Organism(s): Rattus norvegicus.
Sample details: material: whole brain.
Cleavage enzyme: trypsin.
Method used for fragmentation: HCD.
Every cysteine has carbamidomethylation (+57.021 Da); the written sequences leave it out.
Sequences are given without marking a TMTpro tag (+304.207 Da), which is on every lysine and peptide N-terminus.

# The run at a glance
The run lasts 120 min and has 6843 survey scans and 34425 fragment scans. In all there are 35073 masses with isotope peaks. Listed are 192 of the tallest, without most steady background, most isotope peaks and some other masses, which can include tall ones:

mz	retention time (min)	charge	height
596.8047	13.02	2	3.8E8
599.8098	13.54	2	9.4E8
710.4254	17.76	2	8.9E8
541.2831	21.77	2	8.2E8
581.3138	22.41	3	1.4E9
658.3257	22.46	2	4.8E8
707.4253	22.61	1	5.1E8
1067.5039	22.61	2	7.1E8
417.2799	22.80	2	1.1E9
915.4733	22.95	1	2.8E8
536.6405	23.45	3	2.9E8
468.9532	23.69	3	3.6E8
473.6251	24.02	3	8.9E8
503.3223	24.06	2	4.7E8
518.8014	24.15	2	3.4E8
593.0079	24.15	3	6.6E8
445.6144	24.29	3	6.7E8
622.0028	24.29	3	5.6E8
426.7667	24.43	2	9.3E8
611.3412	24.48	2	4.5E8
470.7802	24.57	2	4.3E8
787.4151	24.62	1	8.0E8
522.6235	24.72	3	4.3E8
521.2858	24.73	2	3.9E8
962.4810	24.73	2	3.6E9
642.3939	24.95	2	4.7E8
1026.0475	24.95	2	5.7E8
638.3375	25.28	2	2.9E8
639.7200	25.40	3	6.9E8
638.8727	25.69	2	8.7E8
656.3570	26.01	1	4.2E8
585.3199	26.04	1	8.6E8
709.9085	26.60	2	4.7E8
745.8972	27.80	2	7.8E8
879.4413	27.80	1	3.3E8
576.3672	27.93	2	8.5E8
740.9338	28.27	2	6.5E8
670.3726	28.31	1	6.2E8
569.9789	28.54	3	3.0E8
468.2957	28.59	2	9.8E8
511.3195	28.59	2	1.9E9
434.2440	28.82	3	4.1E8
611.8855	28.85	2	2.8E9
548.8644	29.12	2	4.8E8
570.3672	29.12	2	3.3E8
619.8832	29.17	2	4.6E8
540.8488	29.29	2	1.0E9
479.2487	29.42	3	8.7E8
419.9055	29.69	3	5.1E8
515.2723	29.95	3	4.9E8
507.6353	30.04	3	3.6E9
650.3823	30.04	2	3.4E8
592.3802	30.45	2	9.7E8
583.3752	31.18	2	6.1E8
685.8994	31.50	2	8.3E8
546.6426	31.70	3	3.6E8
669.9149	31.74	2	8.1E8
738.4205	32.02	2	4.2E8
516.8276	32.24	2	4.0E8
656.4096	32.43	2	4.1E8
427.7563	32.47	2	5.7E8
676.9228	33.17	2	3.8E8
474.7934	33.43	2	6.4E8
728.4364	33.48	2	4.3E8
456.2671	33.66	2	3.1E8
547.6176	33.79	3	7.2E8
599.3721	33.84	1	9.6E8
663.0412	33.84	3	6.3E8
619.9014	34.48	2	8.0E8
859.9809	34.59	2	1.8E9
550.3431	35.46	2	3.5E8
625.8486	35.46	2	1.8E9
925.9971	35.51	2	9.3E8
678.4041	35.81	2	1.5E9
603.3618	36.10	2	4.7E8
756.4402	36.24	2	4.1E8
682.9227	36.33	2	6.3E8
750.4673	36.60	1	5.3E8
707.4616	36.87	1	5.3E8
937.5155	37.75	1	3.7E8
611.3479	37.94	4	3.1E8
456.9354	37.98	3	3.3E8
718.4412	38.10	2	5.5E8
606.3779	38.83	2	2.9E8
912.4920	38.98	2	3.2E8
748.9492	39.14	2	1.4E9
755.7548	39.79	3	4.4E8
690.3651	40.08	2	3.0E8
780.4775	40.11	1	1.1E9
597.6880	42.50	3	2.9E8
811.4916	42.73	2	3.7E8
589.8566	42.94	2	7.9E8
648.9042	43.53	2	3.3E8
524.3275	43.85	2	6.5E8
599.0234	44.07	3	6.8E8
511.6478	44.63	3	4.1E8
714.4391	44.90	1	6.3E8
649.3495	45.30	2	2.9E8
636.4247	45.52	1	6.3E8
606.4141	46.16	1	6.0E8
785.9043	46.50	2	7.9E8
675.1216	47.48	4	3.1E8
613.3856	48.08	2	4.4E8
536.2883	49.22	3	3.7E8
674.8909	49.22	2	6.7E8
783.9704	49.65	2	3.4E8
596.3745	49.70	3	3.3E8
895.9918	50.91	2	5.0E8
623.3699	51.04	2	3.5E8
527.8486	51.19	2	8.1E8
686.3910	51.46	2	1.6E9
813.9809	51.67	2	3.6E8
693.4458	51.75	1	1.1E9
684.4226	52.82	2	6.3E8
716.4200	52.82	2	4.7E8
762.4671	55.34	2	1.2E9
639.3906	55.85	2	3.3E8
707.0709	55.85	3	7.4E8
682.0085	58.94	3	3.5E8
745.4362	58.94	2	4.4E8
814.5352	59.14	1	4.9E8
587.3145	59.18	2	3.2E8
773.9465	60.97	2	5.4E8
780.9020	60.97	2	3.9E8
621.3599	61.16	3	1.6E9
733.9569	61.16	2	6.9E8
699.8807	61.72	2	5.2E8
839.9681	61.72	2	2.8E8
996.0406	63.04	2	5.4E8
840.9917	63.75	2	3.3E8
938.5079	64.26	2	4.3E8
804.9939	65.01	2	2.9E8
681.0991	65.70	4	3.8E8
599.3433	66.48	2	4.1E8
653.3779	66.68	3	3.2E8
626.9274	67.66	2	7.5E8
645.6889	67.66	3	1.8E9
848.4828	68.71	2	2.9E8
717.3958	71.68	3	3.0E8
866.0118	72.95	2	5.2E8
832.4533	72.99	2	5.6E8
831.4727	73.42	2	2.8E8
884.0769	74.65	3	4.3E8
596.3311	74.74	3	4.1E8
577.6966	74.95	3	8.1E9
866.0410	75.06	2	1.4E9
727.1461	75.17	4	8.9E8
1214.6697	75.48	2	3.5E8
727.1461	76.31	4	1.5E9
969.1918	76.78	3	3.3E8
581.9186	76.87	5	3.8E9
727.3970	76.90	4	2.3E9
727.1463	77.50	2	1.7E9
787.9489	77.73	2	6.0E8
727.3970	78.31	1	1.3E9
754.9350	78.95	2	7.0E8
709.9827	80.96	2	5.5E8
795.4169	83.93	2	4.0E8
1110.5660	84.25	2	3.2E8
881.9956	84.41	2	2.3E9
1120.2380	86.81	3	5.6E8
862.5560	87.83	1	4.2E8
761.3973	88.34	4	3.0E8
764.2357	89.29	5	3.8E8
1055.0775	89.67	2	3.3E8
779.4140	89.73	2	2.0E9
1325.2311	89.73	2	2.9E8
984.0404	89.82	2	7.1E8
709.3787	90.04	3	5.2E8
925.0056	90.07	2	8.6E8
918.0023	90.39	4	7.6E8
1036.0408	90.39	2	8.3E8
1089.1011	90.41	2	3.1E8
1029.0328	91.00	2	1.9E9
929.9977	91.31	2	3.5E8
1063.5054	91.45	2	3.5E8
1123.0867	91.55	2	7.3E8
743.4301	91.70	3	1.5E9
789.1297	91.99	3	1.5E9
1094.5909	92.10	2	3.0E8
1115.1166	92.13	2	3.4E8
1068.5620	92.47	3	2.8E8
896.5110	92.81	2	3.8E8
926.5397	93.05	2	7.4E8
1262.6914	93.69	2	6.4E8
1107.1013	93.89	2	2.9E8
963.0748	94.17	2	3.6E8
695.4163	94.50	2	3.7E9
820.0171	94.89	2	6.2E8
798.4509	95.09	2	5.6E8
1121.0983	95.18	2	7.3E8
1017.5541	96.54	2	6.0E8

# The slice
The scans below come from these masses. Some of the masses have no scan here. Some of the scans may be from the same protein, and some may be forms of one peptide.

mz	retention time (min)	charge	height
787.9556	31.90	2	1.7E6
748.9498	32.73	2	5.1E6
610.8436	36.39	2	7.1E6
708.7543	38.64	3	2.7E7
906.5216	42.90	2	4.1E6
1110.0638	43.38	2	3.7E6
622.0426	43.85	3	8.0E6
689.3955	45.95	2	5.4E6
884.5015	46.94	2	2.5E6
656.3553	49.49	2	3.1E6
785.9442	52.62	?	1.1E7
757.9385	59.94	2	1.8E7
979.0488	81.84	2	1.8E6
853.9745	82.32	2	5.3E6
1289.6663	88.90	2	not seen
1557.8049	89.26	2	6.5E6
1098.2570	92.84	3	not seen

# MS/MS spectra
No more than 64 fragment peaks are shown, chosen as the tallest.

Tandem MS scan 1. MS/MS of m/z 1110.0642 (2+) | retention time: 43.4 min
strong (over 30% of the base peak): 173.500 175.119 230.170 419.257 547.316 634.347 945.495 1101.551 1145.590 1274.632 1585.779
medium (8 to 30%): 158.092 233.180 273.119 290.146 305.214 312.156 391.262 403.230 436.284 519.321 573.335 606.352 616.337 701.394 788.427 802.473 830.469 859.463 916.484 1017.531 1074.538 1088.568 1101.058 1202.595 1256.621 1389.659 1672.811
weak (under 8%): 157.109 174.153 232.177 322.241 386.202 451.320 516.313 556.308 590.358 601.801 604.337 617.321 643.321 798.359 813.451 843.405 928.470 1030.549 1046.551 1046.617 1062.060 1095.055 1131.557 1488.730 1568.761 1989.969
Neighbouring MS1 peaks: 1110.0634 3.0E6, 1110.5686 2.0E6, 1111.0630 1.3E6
Hits:
  NQSPVDEGATGASQGLLDR (99%)
Source protein: Syndecan-1 (Sdc1, P26260)
Fragment matches: y1-18 (157.11), y1-17 (158.09), y1 (175.12), y2-17 (273.12), y2 (290.15), tag ion (305.21), int PVD (312.16), y3-17 (386.20), a1 (391.26), y3 (403.23), b1 (419.26), y4 (516.31), a2 (519.32), b2 (547.32), y5-17 (556.31), y5 (573.34), a3 (606.35), b3-18 (616.34), b3-17 (617.32), b3 (634.35), y6 (701.39), y7 (788.43), a5 (802.47), b5 (830.47), y8 (859.46), y9 (916.48), b6-17 (928.47), b6 (945.50), y10 (1017.53), b7 (1074.54), y11 (1088.57), prec-18^2+ (1101.06), prec-17^2+ (1101.55), b8 (1131.56), y12 (1145.59), b9 (1202.60), y13-18 (1256.62), y13 (1274.63), y14 (1389.66), y15 (1488.73), y16-17 (1568.76), y16 (1585.78), y17 (1672.81)

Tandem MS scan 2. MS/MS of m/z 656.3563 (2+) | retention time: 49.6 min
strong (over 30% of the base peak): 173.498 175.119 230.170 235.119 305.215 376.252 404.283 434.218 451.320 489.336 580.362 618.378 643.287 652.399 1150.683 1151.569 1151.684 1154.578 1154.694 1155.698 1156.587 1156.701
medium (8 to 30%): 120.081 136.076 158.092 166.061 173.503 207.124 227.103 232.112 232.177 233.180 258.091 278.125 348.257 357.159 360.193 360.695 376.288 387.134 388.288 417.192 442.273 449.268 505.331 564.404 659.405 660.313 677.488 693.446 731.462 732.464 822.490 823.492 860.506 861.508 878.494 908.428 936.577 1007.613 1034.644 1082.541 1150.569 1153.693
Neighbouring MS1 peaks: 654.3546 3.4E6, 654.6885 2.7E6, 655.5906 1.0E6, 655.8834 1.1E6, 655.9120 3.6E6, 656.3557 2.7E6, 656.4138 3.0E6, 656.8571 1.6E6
Hits:
  VTFPECVR (99%)
Source protein: RCR-type E3 ubiquitin transferase (Mycbp2, A0A8I6A2N3)
Fragment matches: imm. F (120.08), y1-17 (158.09), y1 (175.12), tag ion (305.22), a1 (376.29), b1 (404.28), y3-17 (417.19), y3 (434.22), b2 (505.33), y5-17 (643.29), b3 (652.40), y5 (660.31), b5 (878.49), y7 (908.43)

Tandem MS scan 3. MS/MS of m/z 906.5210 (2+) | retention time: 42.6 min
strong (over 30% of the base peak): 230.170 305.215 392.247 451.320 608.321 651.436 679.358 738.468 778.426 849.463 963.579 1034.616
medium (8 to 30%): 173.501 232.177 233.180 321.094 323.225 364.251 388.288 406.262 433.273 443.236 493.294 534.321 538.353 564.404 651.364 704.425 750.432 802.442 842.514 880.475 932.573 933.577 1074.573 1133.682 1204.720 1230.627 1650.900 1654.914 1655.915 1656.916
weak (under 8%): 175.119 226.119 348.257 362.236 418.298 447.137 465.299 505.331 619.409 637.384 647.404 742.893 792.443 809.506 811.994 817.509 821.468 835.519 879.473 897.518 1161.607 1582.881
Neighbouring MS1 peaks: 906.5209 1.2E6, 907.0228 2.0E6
Hits:
  STDAVAGPASSLK (98%)
Source protein: Collagen alpha-3(VI) chain (Col6a3, A0A8I6AHL9)
Fragment matches: int AGP (226.12), tag ion (305.22), a1 (364.25), b1 (392.25), y1 (451.32), a2 (465.30), b2 (493.29), y2 (564.40), b3 (608.32), a4 (651.36), y3 (651.44), b4 (679.36), y4 (738.47), a5 (750.43), b5 (778.43), y5 (809.51), a6 (821.47), b6 (849.46), prec-18^2+ (897.52), y7 (963.58), y8 (1034.62), b9 (1074.57), y9 (1133.68), b10 (1161.61), y10 (1204.72), b11-18 (1230.63)

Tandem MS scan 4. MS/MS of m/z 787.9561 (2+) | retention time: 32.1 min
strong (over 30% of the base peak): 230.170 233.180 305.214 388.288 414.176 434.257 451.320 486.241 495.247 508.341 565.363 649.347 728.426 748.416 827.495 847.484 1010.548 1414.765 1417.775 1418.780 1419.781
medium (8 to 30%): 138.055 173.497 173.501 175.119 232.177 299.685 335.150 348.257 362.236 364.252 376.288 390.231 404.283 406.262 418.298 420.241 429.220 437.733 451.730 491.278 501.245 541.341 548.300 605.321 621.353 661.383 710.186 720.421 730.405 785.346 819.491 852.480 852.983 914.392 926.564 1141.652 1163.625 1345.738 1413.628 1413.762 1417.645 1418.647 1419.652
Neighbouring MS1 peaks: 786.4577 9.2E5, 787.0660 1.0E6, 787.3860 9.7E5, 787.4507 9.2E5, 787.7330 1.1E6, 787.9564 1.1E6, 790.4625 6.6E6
Hits:
  EGGTVVYGGK (99%)
Source protein: Alpha-aminoadipic semialdehyde dehydrogenase (Aldh7a1, Q64057)
Fragment matches: tag ion (305.21), a1 (406.26), b1 (434.26), y1 (451.32), b2 (491.28), y2 (508.34), b3 (548.30), y3 (565.36), a4 (621.35), b4 (649.35), a5 (720.42), y4 (728.43), b5-18 (730.41), b5 (748.42), a6 (819.49), y5 (827.50), b6 (847.48), y6 (926.56), b7 (1010.55), y9 (1141.65)

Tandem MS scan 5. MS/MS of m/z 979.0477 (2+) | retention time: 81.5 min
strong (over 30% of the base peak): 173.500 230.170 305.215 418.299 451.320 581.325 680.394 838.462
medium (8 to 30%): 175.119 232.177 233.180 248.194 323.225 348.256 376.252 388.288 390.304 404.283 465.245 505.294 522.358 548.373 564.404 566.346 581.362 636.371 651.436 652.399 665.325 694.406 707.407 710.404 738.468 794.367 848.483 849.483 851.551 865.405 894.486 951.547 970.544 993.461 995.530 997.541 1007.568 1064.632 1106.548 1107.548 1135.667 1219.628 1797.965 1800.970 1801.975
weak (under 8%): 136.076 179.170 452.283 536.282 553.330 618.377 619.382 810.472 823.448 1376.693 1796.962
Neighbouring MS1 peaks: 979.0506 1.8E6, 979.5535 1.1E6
Hits:
  CAEEAQLISSLK (99%)
Source protein: Epidermal growth factor receptor pathway substrate 15 (Eps15, A0A8I5YC99)
Fragment matches: tag ion (305.22), y1 (451.32), b1 (465.25), b2 (536.28), y2 (564.40), y3 (651.44), b3 (665.33), y4 (738.47), b4 (794.37), y5 (851.55), b5 (865.41), prec-17^2+ (970.54), b6 (993.46), b7 (1106.55), b8 (1219.63)
Looks chimeric with: LYEQILAENEK (2+), giving b2 (581.36), y3 (694.41), b3 (710.40), y4 (823.45), b4 (838.46), y5 (894.49), b5 (951.55), y6 (1007.57), b6 (1064.63), b7 (1135.67)

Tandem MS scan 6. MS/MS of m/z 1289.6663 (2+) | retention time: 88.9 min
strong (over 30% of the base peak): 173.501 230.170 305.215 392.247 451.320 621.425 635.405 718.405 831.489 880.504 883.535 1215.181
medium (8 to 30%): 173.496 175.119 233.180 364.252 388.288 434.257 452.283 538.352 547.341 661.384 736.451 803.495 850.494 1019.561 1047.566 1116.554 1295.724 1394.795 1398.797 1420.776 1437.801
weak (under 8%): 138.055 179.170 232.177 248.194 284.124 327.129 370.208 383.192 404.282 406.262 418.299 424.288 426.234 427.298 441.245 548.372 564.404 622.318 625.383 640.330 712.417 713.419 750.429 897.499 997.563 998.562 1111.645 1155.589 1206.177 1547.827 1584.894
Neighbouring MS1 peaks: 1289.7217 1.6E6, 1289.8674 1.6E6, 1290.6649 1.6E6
Hits:
  ELNGLPIM(+15.99)ESNYFDPSK (99%)
Source protein: NADH dehydrogenase [ubiquinone] 1 beta subcomplex subunit 11, mitochondrial (Ndufb11, A6JZT7)
Fragment matches: tag ion (305.22), a1 (406.26), b1 (434.26), y1 (451.32), y2 (538.35), b2 (547.34), y8-18^2+ (622.32), y3 (635.41), b3 (661.38), b4 (718.41), y4 (750.43), a5 (803.50), b5 (831.49), y5 (897.50)
Looks chimeric with: FPTSTYDLSGPEGPGPFEASQAADSAVPASSSK (3+), giving y3 (625.38), y4 (712.42), y6 (880.50), b7 (1116.55)

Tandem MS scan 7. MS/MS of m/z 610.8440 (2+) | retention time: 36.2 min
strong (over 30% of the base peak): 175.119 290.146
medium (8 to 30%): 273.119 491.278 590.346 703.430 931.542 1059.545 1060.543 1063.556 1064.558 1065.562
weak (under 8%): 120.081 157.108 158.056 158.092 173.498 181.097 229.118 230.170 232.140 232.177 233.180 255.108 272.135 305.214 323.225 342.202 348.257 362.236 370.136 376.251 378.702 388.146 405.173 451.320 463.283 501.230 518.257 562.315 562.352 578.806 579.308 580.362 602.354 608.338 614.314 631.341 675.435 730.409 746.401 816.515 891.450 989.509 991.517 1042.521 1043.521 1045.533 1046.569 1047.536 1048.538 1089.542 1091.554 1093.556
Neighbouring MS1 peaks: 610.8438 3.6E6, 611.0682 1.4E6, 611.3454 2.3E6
Hits:
  GEVLLDDR (99%)
Source protein: Probable proline--tRNA ligase, mitochondrial (Pars2, Q5M7W7)
Fragment matches: y1-18 (157.11), y1-17 (158.09), y1 (175.12), int EV (229.12), y2-18 (272.14), y2-17 (273.12), y2 (290.15), tag ion (305.21), int EVL (342.20), b1 (362.24), y3-17 (388.15), y3 (405.17), a2 (463.28), b2 (491.28), y4-17 (501.23), y4 (518.26), a3 (562.35), b3 (590.35), y5-17 (614.31), y5 (631.34), a4 (675.44), b4 (703.43), y6 (730.41), b5 (816.52), b6 (931.54), b7 (1046.57)

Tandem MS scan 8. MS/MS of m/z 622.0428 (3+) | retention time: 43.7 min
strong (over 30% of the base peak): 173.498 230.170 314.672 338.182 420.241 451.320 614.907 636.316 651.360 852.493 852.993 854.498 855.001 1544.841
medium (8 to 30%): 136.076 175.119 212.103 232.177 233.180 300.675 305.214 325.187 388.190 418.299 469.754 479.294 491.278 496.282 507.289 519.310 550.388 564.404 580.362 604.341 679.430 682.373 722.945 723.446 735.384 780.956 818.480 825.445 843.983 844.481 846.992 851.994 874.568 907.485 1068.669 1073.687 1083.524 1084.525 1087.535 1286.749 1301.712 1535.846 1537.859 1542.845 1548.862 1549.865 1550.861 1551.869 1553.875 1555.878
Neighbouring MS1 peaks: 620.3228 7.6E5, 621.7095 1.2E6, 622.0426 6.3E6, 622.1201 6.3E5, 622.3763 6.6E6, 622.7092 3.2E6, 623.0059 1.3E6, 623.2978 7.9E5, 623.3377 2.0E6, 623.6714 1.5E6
Hits:
  DTDVVRPNIVK (99%)
Source protein: Small ribosomal subunit protein bS6m (Mrps6, F1M6D0)
Fragment matches: tag ion (305.21), b1 (420.24), y1 (451.32), y2 (550.39), y8^2+ (614.91), b3 (636.32), y10^2+ (722.95), y10^2+ 13C (723.45), b4 (735.38), y5 (874.57)

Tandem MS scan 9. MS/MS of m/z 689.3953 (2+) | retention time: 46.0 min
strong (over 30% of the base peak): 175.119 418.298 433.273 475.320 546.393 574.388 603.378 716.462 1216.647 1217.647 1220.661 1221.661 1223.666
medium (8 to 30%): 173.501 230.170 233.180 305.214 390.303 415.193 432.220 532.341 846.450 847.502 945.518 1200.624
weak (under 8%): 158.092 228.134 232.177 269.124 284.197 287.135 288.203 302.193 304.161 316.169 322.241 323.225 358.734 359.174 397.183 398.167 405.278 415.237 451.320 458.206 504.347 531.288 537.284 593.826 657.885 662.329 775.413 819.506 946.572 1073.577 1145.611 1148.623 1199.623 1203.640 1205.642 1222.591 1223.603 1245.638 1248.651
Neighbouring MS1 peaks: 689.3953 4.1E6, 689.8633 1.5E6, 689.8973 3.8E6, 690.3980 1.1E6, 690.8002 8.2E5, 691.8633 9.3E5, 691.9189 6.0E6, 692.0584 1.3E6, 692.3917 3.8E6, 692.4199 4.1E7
Hits:
  QVALMVQER (99%)
Source protein: Alpha-aminoadipic semialdehyde dehydrogenase (Aldh7a1, Q64057)
Fragment matches: y1-17 (158.09), y1 (175.12), int VAL (284.20), y2-17 (287.14), y2 (304.16), tag ion (305.21), int ALM (316.17), int MVQ (359.17), a1 (405.28), y3-17 (415.19), int VALM (415.24), y3 (432.22), b1 (433.27), a2 (504.35), y4 (531.29), b2 (532.34), b3 (603.38), y5 (662.33), b4 (716.46), y6 (775.41), a5 (819.51), y7 (846.45), b5 (847.50), y8 (945.52), b6 (946.57)

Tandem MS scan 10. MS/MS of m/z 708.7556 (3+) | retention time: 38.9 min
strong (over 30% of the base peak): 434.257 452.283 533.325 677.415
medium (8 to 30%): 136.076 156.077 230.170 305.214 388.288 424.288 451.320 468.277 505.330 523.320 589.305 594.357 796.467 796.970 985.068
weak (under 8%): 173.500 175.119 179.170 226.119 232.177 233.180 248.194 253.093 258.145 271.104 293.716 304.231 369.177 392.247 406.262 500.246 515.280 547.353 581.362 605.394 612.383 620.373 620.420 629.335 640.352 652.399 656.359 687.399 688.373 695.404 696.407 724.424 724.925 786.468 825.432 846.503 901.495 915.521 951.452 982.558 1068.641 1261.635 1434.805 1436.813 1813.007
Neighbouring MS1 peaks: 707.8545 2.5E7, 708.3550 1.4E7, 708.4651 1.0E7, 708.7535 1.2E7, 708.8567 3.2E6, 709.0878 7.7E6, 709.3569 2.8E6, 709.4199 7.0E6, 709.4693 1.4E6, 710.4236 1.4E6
Hits:
  EVPGVDNKPEK (99%)
Source protein: Adhesion G protein-coupled receptor B1 (Adgrb1, C0HL12)
Fragment matches: tag ion (305.21), int PGVD (369.18), a1 (406.26), b1 (434.26), y1 (451.32), a2 (505.33), b2 (533.33), y5^2+ (612.38), y3 (677.42), b4 (687.40), b8^2+ (724.42), b8^2+ 13C (724.93), b5 (786.47), y9^2+ (796.47), y9^2+ 13C (796.97), b6 (901.50), int PGVDNK (915.52)

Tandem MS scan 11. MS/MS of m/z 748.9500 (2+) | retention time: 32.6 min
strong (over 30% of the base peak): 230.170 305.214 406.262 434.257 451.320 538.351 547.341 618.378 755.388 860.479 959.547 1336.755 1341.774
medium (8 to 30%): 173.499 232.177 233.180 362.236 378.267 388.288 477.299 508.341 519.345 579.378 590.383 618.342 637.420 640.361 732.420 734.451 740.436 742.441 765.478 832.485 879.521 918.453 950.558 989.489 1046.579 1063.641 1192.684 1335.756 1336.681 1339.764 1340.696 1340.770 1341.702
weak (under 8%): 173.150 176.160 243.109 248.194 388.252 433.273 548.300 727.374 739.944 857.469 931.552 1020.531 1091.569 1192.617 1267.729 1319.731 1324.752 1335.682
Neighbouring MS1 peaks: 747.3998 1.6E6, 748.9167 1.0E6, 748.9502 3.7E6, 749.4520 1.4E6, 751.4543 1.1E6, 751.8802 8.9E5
Hits:
  ELANQVSK (99%)
Source protein: Nucleolar RNA helicase 2 (Ddx21, Q3B8Q1)
Fragment matches: int NQ (243.11), tag ion (305.21), a1 (406.26), b1 (434.26), y1 (451.32), a2 (519.35), y2 (538.35), b2 (547.34), a3 (590.38), b3 (618.38), y3 (637.42), b4 (732.42), prec-18^2+ (739.94), prec-17^2+ (740.44), y4 (765.48), a5 (832.49), b5 (860.48), y5 (879.52), a6 (931.55), y6 (950.56), b6 (959.55), b7 (1046.58), y7 (1063.64)

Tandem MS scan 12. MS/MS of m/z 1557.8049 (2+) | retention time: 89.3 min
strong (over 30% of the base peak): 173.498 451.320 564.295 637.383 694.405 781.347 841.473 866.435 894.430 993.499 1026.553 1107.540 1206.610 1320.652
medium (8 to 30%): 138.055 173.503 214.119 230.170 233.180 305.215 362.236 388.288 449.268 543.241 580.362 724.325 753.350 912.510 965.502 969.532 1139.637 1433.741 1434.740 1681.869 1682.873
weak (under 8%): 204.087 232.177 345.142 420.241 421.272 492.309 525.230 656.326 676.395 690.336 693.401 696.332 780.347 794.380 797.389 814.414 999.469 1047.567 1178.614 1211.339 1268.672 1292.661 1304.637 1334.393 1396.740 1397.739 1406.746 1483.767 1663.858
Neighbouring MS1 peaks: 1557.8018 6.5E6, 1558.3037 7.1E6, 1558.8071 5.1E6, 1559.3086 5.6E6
Hits:
  GSDCGIVNVNIPTSGAEIGGAFGGEK (99%)
Source protein: Alpha-aminoadipic semialdehyde dehydrogenase (Aldh7a1, Q64057)
Fragment matches: int VN (214.12), tag ion (305.22), int SGAE (345.14), b1 (362.24), a2 (421.27), b2 (449.27), y1 (451.32), int PTSGAE (543.24), b3 (564.30), y2 (580.36), y3 (637.38), y4-18 (676.40), y4 (694.41), a4 (696.33), b4 (724.33), a5 (753.35), b5 (781.35), y5 (841.47), a6 (866.44), b6 (894.43), y6 (912.51), a7 (965.50), y7 (969.53), b7 (993.50), y8 (1026.55), b8 (1107.54), y9 (1139.64), a9 (1178.61), b9 (1206.61), y10 (1268.67), a10 (1292.66), b10 (1320.65), y12 (1396.74), y12 13C (1397.74), b11 (1433.74), b11 13C (1434.74), y13 (1483.77), y15-18 (1663.86), y15 (1681.87), y15 13C (1682.87)

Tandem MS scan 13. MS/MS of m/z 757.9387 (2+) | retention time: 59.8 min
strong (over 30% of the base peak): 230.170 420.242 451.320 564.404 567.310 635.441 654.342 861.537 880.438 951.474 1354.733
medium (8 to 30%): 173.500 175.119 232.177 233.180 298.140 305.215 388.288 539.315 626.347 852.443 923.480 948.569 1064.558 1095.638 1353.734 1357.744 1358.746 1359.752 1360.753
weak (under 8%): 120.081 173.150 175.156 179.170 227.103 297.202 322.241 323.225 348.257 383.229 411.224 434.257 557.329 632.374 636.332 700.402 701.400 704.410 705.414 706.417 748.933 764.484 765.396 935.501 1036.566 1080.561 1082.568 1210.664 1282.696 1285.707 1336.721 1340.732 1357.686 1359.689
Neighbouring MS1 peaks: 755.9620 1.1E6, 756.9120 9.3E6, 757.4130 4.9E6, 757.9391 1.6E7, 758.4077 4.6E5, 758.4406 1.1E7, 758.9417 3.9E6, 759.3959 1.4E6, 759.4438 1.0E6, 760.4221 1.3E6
Hits:
  DFSPEALK (99%)
Source protein: Eukaryotic translation initiation factor 3 subunit H (Eif3h, Q6P9U8)
Fragment matches: imm. F (120.08), int PE (227.10), int PEA (298.14), tag ion (305.22), int PEAL (411.22), b1 (420.24), y1 (451.32), a2 (539.32), y2 (564.40), b2 (567.31), a3 (626.35), y3 (635.44), b3-18 (636.33), b3 (654.34), prec-18^2+ (748.93), y4 (764.48), a5 (852.44), y5 (861.54), b5 (880.44), a6 (923.48), y6 (948.57), b6 (951.47), a7 (1036.57), b7 (1064.56), y7 (1095.64)

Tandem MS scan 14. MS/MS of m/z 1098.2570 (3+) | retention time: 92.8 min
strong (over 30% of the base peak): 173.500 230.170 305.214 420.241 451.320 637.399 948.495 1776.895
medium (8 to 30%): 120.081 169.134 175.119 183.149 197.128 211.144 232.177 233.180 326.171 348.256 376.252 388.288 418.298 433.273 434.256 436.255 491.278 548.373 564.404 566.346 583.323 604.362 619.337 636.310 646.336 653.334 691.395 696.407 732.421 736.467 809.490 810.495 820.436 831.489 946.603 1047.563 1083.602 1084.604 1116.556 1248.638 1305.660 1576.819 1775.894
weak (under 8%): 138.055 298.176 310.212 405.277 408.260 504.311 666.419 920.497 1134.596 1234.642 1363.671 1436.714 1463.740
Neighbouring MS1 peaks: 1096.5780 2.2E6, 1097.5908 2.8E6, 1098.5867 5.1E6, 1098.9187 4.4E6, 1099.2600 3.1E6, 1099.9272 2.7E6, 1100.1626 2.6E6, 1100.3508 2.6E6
Hits:
  ADLSEQVSNGPVESVTLDNSPLVWK (99%)
Source protein: Striatin 4 (Strn4, A0A8I6AK86)
Fragment matches: int SPL (298.18), tag ion (305.21), int PLV (310.21), int PVE (326.17), a1 (348.26), b1 (376.25), y1 (451.32), b2 (491.28), b3 (604.36), y2 (637.40), b4 (691.40), y3 (736.47), b5 (820.44), a6 (920.50), y5 (946.60), b6 (948.50), b7 (1047.56), b8 (1134.60), b9 (1248.64), b10 (1305.66)

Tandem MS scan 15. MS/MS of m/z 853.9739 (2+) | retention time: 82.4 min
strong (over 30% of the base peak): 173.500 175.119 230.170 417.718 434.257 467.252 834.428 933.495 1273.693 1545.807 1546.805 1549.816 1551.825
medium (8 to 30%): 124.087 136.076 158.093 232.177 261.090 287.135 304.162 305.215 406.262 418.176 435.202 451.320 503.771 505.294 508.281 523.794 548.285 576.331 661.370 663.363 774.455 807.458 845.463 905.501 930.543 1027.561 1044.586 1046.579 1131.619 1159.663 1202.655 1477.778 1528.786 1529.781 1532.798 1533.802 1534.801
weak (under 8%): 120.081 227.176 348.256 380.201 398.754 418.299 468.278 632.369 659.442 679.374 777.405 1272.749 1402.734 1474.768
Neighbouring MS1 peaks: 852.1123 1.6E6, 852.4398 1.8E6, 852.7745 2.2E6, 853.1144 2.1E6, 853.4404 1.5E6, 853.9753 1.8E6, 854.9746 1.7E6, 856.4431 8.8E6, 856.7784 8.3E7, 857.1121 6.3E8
Hits:
  EAASNGVLLLMER (99%)
Source protein: Cerebellin-2 (Cbln2, P98087)
Fragment matches: y1-17 (158.09), y1 (175.12), int LL (227.18), int ME (261.09), y2-17 (287.14), y2 (304.16), tag ion (305.22), a1 (406.26), y3-17 (418.18), b1 (434.26), y3 (435.20), b2 (505.29), y4 (548.29), b3 (576.33), y5 (661.37), b4 (663.36), y6 (774.46), b5 (777.41), b6 (834.43), prec-17^2+ (845.46), a7 (905.50), y8 (930.54), b7 (933.50), y9-17 (1027.56), y9 (1044.59), b8 (1046.58), y10 (1131.62), b9 (1159.66), y11 (1202.66), b10 (1272.75), y12 (1273.69)

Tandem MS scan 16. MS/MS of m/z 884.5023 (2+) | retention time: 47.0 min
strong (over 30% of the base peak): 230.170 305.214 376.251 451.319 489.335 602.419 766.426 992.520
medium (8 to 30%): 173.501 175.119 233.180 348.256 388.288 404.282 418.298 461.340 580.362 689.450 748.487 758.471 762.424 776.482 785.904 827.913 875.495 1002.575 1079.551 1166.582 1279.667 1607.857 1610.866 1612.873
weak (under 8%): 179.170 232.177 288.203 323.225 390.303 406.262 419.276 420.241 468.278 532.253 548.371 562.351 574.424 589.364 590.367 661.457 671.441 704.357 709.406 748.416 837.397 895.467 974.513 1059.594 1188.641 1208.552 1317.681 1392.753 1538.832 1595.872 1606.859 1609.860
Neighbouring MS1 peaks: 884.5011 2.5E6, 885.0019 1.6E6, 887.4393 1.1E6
Hits:
  ALLSSPEGEEK (99%)
Source protein: RCR-type E3 ubiquitin transferase (Mycbp2, A0A8I6A2N3)
Fragment matches: tag ion (305.21), a1 (348.26), b1 (376.25), y1 (451.32), a2 (461.34), b2 (489.34), y2-18 (562.35), a3 (574.42), y2 (580.36), b3 (602.42), a4 (661.46), b4-18 (671.44), b4 (689.45), y3 (709.41), y4-18 (748.42), a5 (748.49), b5-18 (758.47), y4 (766.43), b5 (776.48), prec-18^2+ (875.50), y5 (895.47), y6-18 (974.51), y6 (992.52), b7 (1002.58), b8 (1059.59), y7 (1079.55), y8 (1166.58), b9 (1188.64), y9 (1279.67), b10 (1317.68), y10 (1392.75)

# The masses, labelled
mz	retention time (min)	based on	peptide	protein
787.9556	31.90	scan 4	EGGTVVYGGK	Aldh7a1
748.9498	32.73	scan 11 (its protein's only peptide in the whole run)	ELANQVSK	Ddx21 (rests on one peptide)
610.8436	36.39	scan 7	GEVLLDDR	Pars2
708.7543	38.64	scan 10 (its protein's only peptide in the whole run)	EVPGVDNKPEK	Adgrb1 (rests on one peptide)
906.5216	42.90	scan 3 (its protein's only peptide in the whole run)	STDAVAGPASSLK	Col6a3 (rests on one peptide)
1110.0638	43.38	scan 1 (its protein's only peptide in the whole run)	NQSPVDEGATGASQGLLDR	Sdc1 (rests on one peptide)
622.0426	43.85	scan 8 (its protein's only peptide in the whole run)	DTDVVRPNIVK	Mrps6 (rests on one peptide)
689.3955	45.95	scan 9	QVALMVQER	Aldh7a1
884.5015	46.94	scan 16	ALLSSPEGEEK	Mycbp2
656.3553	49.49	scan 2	VTFPECVR	Mycbp2
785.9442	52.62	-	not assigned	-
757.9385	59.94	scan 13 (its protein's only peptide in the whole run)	DFSPEALK	Eif3h (rests on one peptide)
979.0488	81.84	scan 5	CAEEAQLISSLK	Eps15
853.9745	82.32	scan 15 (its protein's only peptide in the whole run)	EAASNGVLLLMER	Cbln2 (rests on one peptide)
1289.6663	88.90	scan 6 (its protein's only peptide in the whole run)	ELNGLPIM(+15.99)ESNYFDPSK	Ndufb11 (rests on one peptide)
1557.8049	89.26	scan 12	GSDCGIVNVNIPTSGAEIGGAFGGEK	Aldh7a1
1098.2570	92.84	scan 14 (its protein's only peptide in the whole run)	ADLSEQVSNGPVESVTLDNSPLVWK	Strn4 (rests on one peptide)

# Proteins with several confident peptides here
- Scans 2 and 16: 2 peptides of RCR-type E3 ubiquitin transferase (Mycbp2, A0A8I6A2N3). These scans cover residues 2152-2159 and 4118-4128 of its 4865 residues.
- Scans 4, 9 and 12: 3 peptides of Alpha-aminoadipic semialdehyde dehydrogenase (Aldh7a1, Q64057). These scans cover residues 281-289, 391-400 and 475-500 of its 539 residues.